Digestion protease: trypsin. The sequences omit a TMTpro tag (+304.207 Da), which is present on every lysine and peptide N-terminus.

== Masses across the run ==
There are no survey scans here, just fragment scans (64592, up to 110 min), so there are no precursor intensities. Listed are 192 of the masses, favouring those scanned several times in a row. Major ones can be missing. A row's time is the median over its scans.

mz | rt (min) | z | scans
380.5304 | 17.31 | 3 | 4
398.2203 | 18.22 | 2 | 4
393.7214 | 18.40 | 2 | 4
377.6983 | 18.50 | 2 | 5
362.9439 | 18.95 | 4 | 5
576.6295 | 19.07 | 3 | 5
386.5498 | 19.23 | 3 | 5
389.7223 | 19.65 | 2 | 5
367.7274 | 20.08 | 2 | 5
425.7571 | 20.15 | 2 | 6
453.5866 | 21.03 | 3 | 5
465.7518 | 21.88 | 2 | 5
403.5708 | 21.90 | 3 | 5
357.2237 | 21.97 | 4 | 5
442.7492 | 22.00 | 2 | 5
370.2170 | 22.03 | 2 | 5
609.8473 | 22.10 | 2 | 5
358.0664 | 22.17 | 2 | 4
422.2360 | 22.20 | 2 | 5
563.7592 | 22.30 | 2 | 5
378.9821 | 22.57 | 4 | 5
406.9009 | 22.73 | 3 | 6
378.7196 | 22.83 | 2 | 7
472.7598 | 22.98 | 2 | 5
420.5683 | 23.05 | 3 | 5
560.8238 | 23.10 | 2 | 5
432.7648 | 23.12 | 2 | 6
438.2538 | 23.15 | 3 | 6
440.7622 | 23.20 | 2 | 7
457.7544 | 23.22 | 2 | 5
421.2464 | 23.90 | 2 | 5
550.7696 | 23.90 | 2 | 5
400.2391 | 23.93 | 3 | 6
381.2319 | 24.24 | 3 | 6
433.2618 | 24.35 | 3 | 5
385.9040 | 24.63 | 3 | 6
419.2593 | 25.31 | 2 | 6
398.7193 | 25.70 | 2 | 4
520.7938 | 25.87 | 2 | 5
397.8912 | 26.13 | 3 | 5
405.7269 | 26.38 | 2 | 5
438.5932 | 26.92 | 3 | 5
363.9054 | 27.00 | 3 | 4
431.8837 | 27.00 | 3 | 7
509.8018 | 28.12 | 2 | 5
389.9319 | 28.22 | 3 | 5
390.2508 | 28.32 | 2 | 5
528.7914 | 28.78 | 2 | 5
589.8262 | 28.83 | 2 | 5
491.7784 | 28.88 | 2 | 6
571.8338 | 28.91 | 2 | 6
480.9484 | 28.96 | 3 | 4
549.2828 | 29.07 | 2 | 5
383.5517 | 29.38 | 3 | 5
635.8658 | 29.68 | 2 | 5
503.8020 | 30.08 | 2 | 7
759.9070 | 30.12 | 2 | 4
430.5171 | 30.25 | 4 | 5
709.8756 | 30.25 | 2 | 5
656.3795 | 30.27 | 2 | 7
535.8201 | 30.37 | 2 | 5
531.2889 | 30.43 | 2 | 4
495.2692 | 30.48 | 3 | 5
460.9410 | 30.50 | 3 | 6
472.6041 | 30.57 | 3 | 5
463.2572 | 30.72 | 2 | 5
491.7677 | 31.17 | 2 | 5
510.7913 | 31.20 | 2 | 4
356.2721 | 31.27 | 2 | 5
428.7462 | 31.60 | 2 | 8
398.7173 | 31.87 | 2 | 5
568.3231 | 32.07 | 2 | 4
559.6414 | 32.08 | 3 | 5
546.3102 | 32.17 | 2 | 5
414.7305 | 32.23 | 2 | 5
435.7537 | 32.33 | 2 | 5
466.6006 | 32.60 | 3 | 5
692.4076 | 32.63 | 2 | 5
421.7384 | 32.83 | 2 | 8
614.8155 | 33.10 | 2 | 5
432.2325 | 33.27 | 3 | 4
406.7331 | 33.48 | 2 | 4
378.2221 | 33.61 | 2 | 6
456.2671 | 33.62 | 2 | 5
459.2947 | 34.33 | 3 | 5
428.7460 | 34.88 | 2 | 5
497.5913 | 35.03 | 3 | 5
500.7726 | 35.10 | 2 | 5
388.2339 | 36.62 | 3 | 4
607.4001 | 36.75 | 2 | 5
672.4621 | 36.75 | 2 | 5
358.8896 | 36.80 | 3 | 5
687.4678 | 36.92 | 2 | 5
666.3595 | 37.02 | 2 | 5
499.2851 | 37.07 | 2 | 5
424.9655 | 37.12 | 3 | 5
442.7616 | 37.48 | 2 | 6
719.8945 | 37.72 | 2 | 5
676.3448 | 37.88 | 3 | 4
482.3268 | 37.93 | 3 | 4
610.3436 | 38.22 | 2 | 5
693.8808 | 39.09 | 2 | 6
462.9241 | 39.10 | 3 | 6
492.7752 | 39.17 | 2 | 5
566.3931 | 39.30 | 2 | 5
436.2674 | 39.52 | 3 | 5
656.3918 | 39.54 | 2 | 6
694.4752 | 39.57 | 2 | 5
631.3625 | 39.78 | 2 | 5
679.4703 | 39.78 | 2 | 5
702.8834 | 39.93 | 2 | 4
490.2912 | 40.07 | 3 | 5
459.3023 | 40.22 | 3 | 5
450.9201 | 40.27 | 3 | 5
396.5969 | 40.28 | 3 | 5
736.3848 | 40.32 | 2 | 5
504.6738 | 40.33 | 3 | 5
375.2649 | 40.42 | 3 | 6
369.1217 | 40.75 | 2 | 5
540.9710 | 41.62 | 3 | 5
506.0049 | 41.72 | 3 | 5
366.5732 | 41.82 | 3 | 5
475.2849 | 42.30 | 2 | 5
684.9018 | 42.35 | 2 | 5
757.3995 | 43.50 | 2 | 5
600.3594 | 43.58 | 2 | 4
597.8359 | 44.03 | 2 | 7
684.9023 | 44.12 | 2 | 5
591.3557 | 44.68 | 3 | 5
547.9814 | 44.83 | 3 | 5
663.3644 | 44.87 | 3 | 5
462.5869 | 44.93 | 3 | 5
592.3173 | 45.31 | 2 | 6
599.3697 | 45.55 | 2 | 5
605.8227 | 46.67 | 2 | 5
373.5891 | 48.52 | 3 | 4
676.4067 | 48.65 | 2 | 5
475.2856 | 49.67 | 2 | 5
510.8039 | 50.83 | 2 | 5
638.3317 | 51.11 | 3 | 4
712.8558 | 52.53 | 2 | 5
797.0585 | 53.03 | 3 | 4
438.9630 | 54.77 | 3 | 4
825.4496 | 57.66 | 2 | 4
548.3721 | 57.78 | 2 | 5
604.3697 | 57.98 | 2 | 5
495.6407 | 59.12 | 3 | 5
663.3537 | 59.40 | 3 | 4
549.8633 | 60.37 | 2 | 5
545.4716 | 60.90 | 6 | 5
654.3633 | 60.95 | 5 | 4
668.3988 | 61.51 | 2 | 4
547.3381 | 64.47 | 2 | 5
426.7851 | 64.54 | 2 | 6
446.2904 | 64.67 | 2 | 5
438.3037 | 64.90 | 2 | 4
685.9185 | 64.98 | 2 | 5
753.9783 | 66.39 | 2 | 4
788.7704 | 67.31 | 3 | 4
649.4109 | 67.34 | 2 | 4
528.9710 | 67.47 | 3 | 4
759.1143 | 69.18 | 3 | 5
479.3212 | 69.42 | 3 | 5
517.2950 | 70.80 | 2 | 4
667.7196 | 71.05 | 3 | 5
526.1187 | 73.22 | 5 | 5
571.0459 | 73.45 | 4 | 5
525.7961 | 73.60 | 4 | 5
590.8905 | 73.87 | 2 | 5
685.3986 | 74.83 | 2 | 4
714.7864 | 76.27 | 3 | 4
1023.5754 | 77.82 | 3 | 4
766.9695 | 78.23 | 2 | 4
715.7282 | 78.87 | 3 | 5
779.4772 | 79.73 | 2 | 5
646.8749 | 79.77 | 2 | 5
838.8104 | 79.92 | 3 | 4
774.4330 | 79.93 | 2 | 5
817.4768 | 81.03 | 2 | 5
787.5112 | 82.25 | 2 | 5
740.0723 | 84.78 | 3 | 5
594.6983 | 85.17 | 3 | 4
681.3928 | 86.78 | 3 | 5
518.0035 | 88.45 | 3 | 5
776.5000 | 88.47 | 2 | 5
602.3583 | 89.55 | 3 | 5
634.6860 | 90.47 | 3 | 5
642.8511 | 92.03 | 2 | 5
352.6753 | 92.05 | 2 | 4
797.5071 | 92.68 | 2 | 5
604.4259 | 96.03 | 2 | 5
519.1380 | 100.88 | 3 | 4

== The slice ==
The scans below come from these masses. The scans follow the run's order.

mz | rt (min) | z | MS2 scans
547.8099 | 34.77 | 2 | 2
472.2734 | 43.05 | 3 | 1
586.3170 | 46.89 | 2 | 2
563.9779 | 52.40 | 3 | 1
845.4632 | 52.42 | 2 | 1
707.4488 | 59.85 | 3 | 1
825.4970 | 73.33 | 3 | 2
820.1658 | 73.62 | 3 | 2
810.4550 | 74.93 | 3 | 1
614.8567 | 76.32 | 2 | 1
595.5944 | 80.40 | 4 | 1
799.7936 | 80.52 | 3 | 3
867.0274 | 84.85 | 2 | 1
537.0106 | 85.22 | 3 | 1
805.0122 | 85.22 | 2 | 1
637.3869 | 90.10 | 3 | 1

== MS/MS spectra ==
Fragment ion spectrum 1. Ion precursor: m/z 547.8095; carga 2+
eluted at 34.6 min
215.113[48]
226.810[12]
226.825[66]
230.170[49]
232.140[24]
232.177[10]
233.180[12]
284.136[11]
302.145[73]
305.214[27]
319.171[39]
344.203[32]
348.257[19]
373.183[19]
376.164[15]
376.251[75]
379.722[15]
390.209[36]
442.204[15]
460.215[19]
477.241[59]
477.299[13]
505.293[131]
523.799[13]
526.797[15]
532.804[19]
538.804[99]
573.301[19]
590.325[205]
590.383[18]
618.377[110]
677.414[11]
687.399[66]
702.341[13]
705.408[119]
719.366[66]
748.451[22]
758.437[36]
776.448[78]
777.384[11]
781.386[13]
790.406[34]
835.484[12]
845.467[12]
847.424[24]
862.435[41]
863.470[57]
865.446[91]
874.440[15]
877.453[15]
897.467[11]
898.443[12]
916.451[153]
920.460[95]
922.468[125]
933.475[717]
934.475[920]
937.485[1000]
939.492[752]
Potential peptides: {"AELSASGR": "99%"}
Labelled peaks: 590.33 y6 | 505.29 b2 | 705.41 b4 | 618.38 b3 | 538.80 prec-H2O^2 | 776.45 b5 | 376.25 b1 | 302.15 y3-NH3 | 687.40 b4-H2O | 719.37 y7 | 477.24 y5 | 863.47 b6 | 215.11 y2-NH3 | 319.17 y3 | 390.21 y4 | 758.44 b5-H2O | 305.21 intact tag | 232.14 y2 | 748.45 a5 | 373.18 y4-NH3 | 348.26 a1 | 460.22 y5-NH3 | 573.30 y6-NH3 | 590.38 a3 | 702.34 y7-NH3 | 477.30 a2 | 835.48 a6 | 845.47 b6-H2O | 677.41 a4

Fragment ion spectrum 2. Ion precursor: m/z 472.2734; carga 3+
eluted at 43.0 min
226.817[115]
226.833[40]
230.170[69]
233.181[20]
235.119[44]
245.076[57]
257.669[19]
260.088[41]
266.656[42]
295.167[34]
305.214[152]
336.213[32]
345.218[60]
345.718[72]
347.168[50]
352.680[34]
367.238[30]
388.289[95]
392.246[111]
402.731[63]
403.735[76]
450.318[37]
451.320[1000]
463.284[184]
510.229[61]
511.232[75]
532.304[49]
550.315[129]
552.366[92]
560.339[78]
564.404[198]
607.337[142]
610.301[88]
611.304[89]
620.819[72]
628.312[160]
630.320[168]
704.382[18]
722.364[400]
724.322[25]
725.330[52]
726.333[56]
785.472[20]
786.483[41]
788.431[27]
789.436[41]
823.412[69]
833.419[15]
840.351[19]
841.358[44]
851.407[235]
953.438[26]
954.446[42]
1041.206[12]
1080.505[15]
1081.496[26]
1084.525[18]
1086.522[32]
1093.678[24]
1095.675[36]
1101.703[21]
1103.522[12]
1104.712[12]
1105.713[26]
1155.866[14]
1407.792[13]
Potential peptides: {"SASGDELK": "99%"}
Labelled peaks: 451.32 y1 | 722.36 b5 | 851.41 b6 | 564.40 y2 | 463.28 b2 | 305.21 intact tag | 607.34 b4 | 550.32 b3 | 392.25 b1 | 823.41 a6 | 245.08 internal-DE | 532.30 b3-H2O | 260.09 internal-SGD

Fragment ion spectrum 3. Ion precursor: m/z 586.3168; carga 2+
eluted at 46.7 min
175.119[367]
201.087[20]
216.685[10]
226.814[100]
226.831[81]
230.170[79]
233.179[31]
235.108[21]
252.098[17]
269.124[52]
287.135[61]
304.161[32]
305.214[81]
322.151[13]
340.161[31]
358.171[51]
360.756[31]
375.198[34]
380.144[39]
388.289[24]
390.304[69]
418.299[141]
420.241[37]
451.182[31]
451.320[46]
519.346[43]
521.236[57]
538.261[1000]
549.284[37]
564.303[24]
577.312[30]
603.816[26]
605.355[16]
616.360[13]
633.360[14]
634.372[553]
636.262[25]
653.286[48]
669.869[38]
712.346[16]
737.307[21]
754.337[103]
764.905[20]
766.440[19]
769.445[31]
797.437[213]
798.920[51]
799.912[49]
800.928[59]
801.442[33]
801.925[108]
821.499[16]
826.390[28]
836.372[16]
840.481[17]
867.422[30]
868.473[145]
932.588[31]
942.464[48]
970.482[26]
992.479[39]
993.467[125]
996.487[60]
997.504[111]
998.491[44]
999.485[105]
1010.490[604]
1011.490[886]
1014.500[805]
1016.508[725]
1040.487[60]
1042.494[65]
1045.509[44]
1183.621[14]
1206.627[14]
Potential peptides: {"ITDYAER": "99%"}
Labelled peaks: 538.26 y4 | 634.37 b3 | 175.12 y1 | 797.44 b4 | 868.47 b5 | 418.30 b1 | 754.34 y6 | 305.21 intact tag | 390.30 a1 | 287.14 y2-NH3 | 521.24 y4-NH3 | 358.17 y3-NH3 | 653.29 y5 | 519.35 b2 | 380.14 internal-TDY | 375.20 y3 | 304.16 y2 | 451.18 internal-TDYA | 769.45 a4 | 577.31 prec-H2O^2 | 636.26 y5-NH3 | 737.31 y6-NH3 | 840.48 a5 | 616.36 b3-H2O

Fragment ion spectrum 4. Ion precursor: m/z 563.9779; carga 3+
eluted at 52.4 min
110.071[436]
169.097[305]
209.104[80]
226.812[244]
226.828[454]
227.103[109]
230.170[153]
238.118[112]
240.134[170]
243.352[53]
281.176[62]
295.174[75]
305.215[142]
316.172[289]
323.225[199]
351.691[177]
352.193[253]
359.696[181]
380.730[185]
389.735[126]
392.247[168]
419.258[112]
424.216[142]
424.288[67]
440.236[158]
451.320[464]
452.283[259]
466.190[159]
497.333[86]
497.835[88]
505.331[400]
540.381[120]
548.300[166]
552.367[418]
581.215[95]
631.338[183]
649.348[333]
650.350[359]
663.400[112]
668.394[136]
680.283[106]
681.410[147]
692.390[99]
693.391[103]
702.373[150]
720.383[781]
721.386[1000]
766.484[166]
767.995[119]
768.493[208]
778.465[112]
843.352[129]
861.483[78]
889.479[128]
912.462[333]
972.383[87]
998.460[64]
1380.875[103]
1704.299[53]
Potential peptides: {"SIYEDPETK": "99%"}
Labelled peaks: 451.32 y1 | 552.37 y2 | 505.33 b2 | 912.46 b5 | 380.73 y4-H2O^2 | 392.25 b1 | 681.41 y3 | 305.22 intact tag | 668.39 b3 | 389.74 y4^2 | 778.47 y4 | 663.40 y3-H2O

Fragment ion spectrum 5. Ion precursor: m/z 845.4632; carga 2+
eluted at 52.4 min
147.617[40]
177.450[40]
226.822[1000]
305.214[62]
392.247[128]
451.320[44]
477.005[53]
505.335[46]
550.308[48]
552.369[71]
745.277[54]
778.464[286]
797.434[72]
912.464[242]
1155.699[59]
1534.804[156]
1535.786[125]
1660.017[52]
The same neutral mass as scan 4, at another charge and at about the same time. Shared peaks include scan 4's b1, b2, b5, y1, y2 and y4.
Potential peptides: {"SIYEDPETK": "99%"}
Labelled peaks: 778.46 y4 | 912.46 b5 | 392.25 b1 | 797.43 b4 | 552.37 y2 | 305.21 intact tag | 505.34 b2 | 451.32 y1

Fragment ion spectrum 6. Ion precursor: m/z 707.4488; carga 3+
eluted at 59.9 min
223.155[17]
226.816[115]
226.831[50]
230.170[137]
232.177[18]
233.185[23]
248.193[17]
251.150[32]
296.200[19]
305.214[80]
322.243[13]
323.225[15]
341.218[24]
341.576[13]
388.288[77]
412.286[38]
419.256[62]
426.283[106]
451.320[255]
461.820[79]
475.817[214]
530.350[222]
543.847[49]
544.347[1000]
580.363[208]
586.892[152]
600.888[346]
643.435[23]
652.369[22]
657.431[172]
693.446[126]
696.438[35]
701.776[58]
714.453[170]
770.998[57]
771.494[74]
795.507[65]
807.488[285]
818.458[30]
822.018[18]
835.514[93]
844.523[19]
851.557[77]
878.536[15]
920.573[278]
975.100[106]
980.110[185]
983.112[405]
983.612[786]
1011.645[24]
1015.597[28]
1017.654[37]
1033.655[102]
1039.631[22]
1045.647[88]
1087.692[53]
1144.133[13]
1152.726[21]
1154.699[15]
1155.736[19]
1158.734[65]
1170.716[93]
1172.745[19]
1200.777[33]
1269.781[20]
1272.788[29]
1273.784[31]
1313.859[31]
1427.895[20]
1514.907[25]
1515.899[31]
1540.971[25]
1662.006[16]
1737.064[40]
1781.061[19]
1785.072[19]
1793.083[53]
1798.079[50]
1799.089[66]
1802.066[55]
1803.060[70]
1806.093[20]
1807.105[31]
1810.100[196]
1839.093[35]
Potential peptides: {"NKVHIINLEK": "99%"}
Labelled peaks: 544.35 b4^2 | 600.89 b5^2 | 807.49 y4 | 920.57 y5 | 451.32 y1 | 475.82 b3^2 | 580.36 y2 | 657.43 b6^2 | 714.45 b7^2 | 693.45 y3 | 426.28 b2^2 | 1033.66 y6 | 1170.72 y7 | 835.51 b9^2 | 305.21 intact tag | 851.56 b2 | 771.49 b8^2 isotope | 419.26 b1 | 701.78 prec-NH3^3 | 771.00 b8^2 | 1087.69 b4 | 1200.78 b5 | 251.15 internal-HI | 1313.86 b6 | 1540.97 b8 | 341.22 internal-IIN | 1427.90 b7 | 1269.78 y8 | 223.16 internal-HI-CO

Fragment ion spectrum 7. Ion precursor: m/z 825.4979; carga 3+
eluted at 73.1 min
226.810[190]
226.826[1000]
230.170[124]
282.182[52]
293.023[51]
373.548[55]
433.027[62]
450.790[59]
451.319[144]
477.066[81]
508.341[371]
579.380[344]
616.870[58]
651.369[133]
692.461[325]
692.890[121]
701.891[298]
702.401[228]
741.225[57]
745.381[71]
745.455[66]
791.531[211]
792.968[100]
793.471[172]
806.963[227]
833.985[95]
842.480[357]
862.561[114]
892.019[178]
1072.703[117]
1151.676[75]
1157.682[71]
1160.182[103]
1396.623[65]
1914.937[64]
Potential peptides: not identified

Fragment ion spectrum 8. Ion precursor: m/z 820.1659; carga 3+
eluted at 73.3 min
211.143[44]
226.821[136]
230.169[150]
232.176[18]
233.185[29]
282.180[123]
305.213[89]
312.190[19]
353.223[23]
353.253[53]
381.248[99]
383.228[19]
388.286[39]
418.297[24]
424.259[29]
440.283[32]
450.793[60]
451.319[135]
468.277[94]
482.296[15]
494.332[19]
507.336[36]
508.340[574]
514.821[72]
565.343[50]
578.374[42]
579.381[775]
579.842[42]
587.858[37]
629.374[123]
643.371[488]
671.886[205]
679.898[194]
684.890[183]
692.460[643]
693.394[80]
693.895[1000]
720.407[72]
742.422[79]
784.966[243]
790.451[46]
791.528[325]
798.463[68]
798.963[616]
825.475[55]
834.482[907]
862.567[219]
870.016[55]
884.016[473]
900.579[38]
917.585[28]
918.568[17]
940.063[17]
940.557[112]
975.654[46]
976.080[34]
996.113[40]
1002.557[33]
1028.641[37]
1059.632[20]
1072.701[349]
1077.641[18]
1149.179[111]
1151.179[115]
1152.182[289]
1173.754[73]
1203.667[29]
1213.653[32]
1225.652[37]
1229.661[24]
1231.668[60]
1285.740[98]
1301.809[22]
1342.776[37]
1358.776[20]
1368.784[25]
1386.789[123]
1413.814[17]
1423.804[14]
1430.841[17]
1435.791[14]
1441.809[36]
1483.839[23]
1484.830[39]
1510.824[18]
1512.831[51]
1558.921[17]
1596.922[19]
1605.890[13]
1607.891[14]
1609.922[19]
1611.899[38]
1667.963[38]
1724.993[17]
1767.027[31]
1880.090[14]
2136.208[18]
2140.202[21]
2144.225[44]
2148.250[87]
Potential peptides: {"YKQEQTPLAVIAGK": "99%"}
Labelled peaks: 693.90 b6^2 | 834.48 b9^2 | 579.38 y3 | 692.46 y4 | 798.96 b8^2 | 508.34 y2 | 643.37 b5^2 | 884.02 b10^2 | 1072.70 y8 | 791.53 y5 | 862.57 y6 | 684.89 b6-H2O^2 | 451.32 y1 | 282.18 internal-PLA | 1386.79 b6 | 940.56 b11^2 | 381.25 internal-PLAV | 1285.74 b5 | 468.28 b1 | 305.21 intact tag | 742.42 b7^2 | 1173.75 y9 | 514.82 b3^2 | 450.79 b2^2 | 825.48 b9-H2O^2 | 790.45 b8-NH3^2 | 975.65 y7 | 211.14 internal-PL | 578.37 y9-H2O^2 | 996.11 y13^2 | 1484.83 b7 isotope | 1667.96 b9 | 900.58 b2 | 1028.64 b3 | 976.08 b12^2 | 440.28 a1 | 1767.03 b10 | 1368.78 b6-H2O | 1483.84 b7 | 1301.81 y10 | 312.19 internal-TPL | 383.23 internal-TPLA | 1596.92 b8 | 494.33 internal-PLAVI | 1413.81 y11-NH3 | 1558.92 y12 | 1430.84 y11

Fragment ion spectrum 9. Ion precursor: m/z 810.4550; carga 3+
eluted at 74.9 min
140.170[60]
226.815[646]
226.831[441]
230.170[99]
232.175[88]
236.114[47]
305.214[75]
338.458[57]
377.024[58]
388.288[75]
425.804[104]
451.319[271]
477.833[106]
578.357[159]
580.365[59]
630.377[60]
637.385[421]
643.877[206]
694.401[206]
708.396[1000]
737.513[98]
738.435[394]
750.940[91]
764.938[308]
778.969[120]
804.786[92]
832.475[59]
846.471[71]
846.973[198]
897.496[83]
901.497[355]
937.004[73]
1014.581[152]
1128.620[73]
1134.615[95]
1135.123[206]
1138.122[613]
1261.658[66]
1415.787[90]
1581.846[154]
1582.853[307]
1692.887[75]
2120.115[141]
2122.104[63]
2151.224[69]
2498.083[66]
Potential peptides: {"KISW(diox)MEIYTGEK": "85%"}
Labelled peaks: 708.40 b6^2 | 637.39 y3 | 738.44 y4 | 901.50 y5 | 764.94 b7^2 | 451.32 y1 | 643.88 b5^2 | 578.36 b4^2 | 1014.58 y6 | 425.80 b2^2 | 737.51 b1 | 804.79 prec-NH3^3 | 1415.79 b6 | 305.21 intact tag | 846.47 b8^2 | 580.37 y2

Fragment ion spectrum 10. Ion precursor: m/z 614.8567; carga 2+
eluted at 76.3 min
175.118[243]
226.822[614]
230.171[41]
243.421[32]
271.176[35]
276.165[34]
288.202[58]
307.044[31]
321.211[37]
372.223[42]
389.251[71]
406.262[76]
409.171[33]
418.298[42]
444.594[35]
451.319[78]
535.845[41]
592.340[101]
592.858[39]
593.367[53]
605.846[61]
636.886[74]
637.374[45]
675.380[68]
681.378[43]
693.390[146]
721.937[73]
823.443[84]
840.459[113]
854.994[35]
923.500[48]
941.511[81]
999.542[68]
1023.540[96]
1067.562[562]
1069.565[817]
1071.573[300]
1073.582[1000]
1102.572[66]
Potential peptides: {"TWTFTLR": "99%"}
Labelled peaks: 175.12 y1 | 693.39 b3 | 840.46 b4 | 592.34 b2 | 823.44 y6 | 941.51 b5 | 406.26 b1 | 389.25 y3 | 675.38 b3-H2O | 605.85 prec-H2O^2 | 288.20 y2 | 923.50 b5-H2O | 637.37 y5 | 372.22 y3-NH3 | 271.18 y2-NH3

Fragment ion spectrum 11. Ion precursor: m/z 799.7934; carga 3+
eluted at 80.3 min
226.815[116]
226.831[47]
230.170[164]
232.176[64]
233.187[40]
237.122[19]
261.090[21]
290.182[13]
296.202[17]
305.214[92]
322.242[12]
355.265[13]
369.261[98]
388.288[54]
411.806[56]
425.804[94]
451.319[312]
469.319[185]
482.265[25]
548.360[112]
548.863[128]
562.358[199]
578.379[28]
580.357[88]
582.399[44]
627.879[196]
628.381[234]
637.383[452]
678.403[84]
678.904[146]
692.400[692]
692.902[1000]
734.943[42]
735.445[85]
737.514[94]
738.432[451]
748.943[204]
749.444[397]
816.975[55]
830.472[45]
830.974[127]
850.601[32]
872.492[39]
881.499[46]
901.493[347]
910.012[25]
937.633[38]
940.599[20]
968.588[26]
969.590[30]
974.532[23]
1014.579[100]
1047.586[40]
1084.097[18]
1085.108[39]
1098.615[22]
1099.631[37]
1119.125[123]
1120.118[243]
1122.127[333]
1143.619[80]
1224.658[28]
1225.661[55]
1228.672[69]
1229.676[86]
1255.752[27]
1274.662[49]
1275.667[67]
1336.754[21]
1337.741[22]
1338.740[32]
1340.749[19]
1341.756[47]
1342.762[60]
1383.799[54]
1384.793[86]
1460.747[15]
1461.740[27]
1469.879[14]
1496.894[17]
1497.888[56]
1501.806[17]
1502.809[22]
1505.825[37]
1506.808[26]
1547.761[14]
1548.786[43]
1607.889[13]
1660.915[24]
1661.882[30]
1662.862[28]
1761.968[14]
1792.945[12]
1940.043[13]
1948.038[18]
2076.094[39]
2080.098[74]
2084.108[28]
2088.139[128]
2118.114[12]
Relative to scan 9, the neutral mass is about 31.98 Da lighter. Recurring here: that scan's b1, b2^2, y1, y2, y3, y4, y5 and y6. Shifted by that mass, divided by the ion's charge: that scan's b4^2 to 562.36, b5^2 to 627.88, b6 to 1383.80, b6^2 to 692.40, b7^2 to 748.94.
Potential peptides: {"KISWMEIYTGEK": "99%"}
Labelled peaks: 692.90 b6^2 isotope | 692.40 b6^2 | 637.38 y3 | 738.43 y4 | 901.49 y5 | 451.32 y1 | 628.38 b5^2 isotope | 748.94 b7^2 | 562.36 b4^2 | 627.88 b5^2 | 469.32 b3^2 | 1014.58 y6 | 369.26 b1^2 | 425.80 b2^2 | 737.51 b1 | 305.21 intact tag | 580.36 y2 | 1384.79 b6 isotope | 1143.62 y7 | 1275.67 y8 isotope | 1383.80 b6 | 1274.66 y8 | 830.47 b8^2 | 872.49 b9-NH3^2 | 937.63 b3 | 850.60 b2 | 1461.74 y9 isotope | 261.09 internal-ME | 1460.75 y9 | 1547.76 y10

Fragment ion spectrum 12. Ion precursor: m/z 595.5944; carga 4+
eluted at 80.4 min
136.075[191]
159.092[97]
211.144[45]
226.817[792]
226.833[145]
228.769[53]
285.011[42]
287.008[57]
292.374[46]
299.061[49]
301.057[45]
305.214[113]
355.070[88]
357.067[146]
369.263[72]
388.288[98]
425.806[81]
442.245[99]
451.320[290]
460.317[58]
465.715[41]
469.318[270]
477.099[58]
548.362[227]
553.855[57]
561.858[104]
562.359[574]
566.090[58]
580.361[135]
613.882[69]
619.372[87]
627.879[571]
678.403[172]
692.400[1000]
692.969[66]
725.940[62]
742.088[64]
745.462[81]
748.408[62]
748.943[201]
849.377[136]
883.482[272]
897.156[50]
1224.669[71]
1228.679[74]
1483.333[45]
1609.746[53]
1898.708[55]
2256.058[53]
Against scan 11, this peptide measures about 18.01 Da lighter. The peaks in common include scan 11's b2^2, b3^2, b4^2, b5^2, b6^2, b7^2, y1 and y2. Moved by the same mass: scan 11's y5 to 883.48.
Potential peptides: {"KISWMEIYT(-h2o)GEK": "80%"}
Labelled peaks: 692.40 b6^2 | 562.36 b4^2 | 627.88 b5^2 | 451.32 y1 | 883.48 y5 | 469.32 b3^2 | 748.94 b7^2 | 136.08 imm. Y | 580.36 y2 | 305.21 intact tag | 442.25 y5^2 | 159.09 imm. W | 619.37 y3-H2O | 425.81 b2^2 | 369.26 b1^2 | 460.32 b3-H2O^2

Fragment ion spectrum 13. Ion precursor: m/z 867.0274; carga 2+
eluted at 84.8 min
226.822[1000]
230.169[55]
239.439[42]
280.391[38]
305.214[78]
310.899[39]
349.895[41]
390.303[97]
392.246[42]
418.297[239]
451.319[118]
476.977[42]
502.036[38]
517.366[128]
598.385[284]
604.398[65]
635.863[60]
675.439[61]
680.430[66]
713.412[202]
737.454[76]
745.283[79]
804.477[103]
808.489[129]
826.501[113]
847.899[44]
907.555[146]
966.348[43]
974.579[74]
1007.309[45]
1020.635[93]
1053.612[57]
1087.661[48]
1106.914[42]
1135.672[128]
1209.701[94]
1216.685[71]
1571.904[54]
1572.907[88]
Potential peptides: {"LVYGAVLN(deam)FK": "99%"}
Labelled peaks: 598.39 y2 | 418.30 b1 | 713.41 y3 | 907.56 b6 | 808.49 b5 | 1135.67 b8 | 517.37 b2 | 451.32 y1 | 826.50 y4 | 390.30 a1 | 1020.64 b7 | 305.21 intact tag | 737.45 b4 | 1216.69 y8 | 680.43 b3 | 1053.61 y7

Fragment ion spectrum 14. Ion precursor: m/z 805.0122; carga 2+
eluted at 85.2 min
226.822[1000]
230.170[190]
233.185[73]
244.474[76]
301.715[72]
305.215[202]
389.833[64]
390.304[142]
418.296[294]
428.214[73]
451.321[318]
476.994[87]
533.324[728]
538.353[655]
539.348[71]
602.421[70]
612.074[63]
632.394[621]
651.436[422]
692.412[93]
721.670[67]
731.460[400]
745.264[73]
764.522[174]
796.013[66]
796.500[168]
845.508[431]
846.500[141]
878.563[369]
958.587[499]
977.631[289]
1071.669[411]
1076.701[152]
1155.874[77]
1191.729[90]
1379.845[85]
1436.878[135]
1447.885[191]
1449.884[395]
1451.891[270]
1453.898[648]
Potential peptides: {"LDVVNLISK": "99%"}
Labelled peaks: 533.32 b2 | 538.35 y2 | 632.39 b3 | 958.59 b6 | 845.51 b5 | 651.44 y3 | 1071.67 b7 | 731.46 b4 | 878.56 y5 | 451.32 y1 | 418.30 b1 | 977.63 y6 | 305.22 intact tag | 764.52 y4 | 796.50 prec-NH3^2 | 1076.70 y7 | 390.30 a1 | 1191.73 y8 | 428.21 internal-DVVN | 796.01 prec-H2O^2

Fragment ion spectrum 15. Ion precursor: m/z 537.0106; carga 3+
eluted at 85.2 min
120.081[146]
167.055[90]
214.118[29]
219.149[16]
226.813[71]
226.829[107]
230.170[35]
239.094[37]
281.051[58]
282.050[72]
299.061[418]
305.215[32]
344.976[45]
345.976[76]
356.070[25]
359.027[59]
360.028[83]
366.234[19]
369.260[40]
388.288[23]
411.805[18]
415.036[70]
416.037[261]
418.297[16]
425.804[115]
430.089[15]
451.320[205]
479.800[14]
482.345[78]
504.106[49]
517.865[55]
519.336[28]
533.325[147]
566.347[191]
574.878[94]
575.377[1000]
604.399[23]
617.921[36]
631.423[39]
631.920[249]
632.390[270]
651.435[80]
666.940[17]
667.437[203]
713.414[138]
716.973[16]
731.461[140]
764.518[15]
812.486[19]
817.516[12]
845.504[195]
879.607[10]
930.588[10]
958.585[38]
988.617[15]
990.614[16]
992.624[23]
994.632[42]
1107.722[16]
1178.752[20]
The same neutral mass as scan 14, at another charge and at about the same time. The peaks in common include scan 14's b2, b3, b4, b5, b6, y1, y3 and y4.
Potential peptides: {"LDVVNLISK": "99%"}
Labelled peaks: 632.39 b3 | 451.32 y1 | 845.50 b5 | 533.33 b2 | 731.46 b4 | 651.44 y3 | 958.59 b6 | 305.22 intact tag | 604.40 a3 | 418.30 b1 | 764.52 y4 | 930.59 a6

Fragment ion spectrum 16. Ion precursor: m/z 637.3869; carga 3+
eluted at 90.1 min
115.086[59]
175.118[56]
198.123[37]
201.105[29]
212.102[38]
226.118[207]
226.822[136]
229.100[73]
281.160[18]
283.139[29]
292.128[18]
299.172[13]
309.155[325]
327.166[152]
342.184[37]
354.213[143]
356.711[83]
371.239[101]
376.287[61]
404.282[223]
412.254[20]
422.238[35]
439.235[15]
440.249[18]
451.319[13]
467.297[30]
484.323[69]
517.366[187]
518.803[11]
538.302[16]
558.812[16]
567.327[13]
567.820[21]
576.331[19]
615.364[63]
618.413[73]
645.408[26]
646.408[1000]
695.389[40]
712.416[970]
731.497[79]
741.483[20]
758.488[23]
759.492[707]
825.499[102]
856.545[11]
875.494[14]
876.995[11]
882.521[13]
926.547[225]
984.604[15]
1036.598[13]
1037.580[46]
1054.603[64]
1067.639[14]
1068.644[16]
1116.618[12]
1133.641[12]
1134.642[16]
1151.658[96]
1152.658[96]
Potential peptides: {"VLEIPQTLPMLPVR": "99%"}
Labelled peaks: 646.41 b3 | 712.42 y6 | 759.49 b4 | 309.16 internal-PQT-H2O | 926.55 y8 | 404.28 b1 | 226.12 internal-PQ | 517.37 b2 | 327.17 internal-PQT | 354.21 y3-NH3 | 825.50 y7 | 371.24 y3 | 1151.66 y10 | 1152.66 y10 isotope | 356.71 y6^2 | 731.50 a4 | 618.41 a3 | 229.10 internal-PM | 484.32 y4 | 1054.60 y9 | 615.36 y5 | 376.29 a1 | 175.12 y1 | 1037.58 y9-NH3 | 695.39 y6-NH3 | 198.12 internal-PQ-CO | 342.18 internal-LPM | 467.30 y4-NH3 | 201.11 internal-PM-CO | 567.82 y10-NH3^2 | 741.48 b4-H2O | 576.33 y10^2 | 440.25 internal-IPQT | 1134.64 y10-NH3 | 1068.64 b7-H2O isotope | 538.30 internal-PMLPV | 984.60 b6 | 439.24 internal-PMLP | 1067.64 b7-H2O | 1036.60 y9-H2O | 567.33 y10-H2O^2 | 1133.64 y10-H2O | 856.55 b5 | 518.80 y9-H2O^2

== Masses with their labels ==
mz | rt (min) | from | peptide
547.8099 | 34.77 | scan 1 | AELSASGR
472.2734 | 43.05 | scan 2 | SASGDELK
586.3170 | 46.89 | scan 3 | ITDYAER
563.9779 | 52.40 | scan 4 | SIYEDPETK
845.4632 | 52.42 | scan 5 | SIYEDPETK
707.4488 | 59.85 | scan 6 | NKVHIINLEK
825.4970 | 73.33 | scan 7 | unlabelled
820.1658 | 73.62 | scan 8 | YKQEQTPLAVIAGK
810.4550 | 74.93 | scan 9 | KISW(diox)MEIYTGEK
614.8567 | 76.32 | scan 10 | TWTFTLR
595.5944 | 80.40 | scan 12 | KISWMEIYT(-h2o)GEK (uncertain)
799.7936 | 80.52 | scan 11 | KISWMEIYTGEK
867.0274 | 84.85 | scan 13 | LVYGAVLN(deam)FK
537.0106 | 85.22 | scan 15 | LDVVNLISK
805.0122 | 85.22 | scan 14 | LDVVNLISK
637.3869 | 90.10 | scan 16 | VLEIPQTLPMLPVR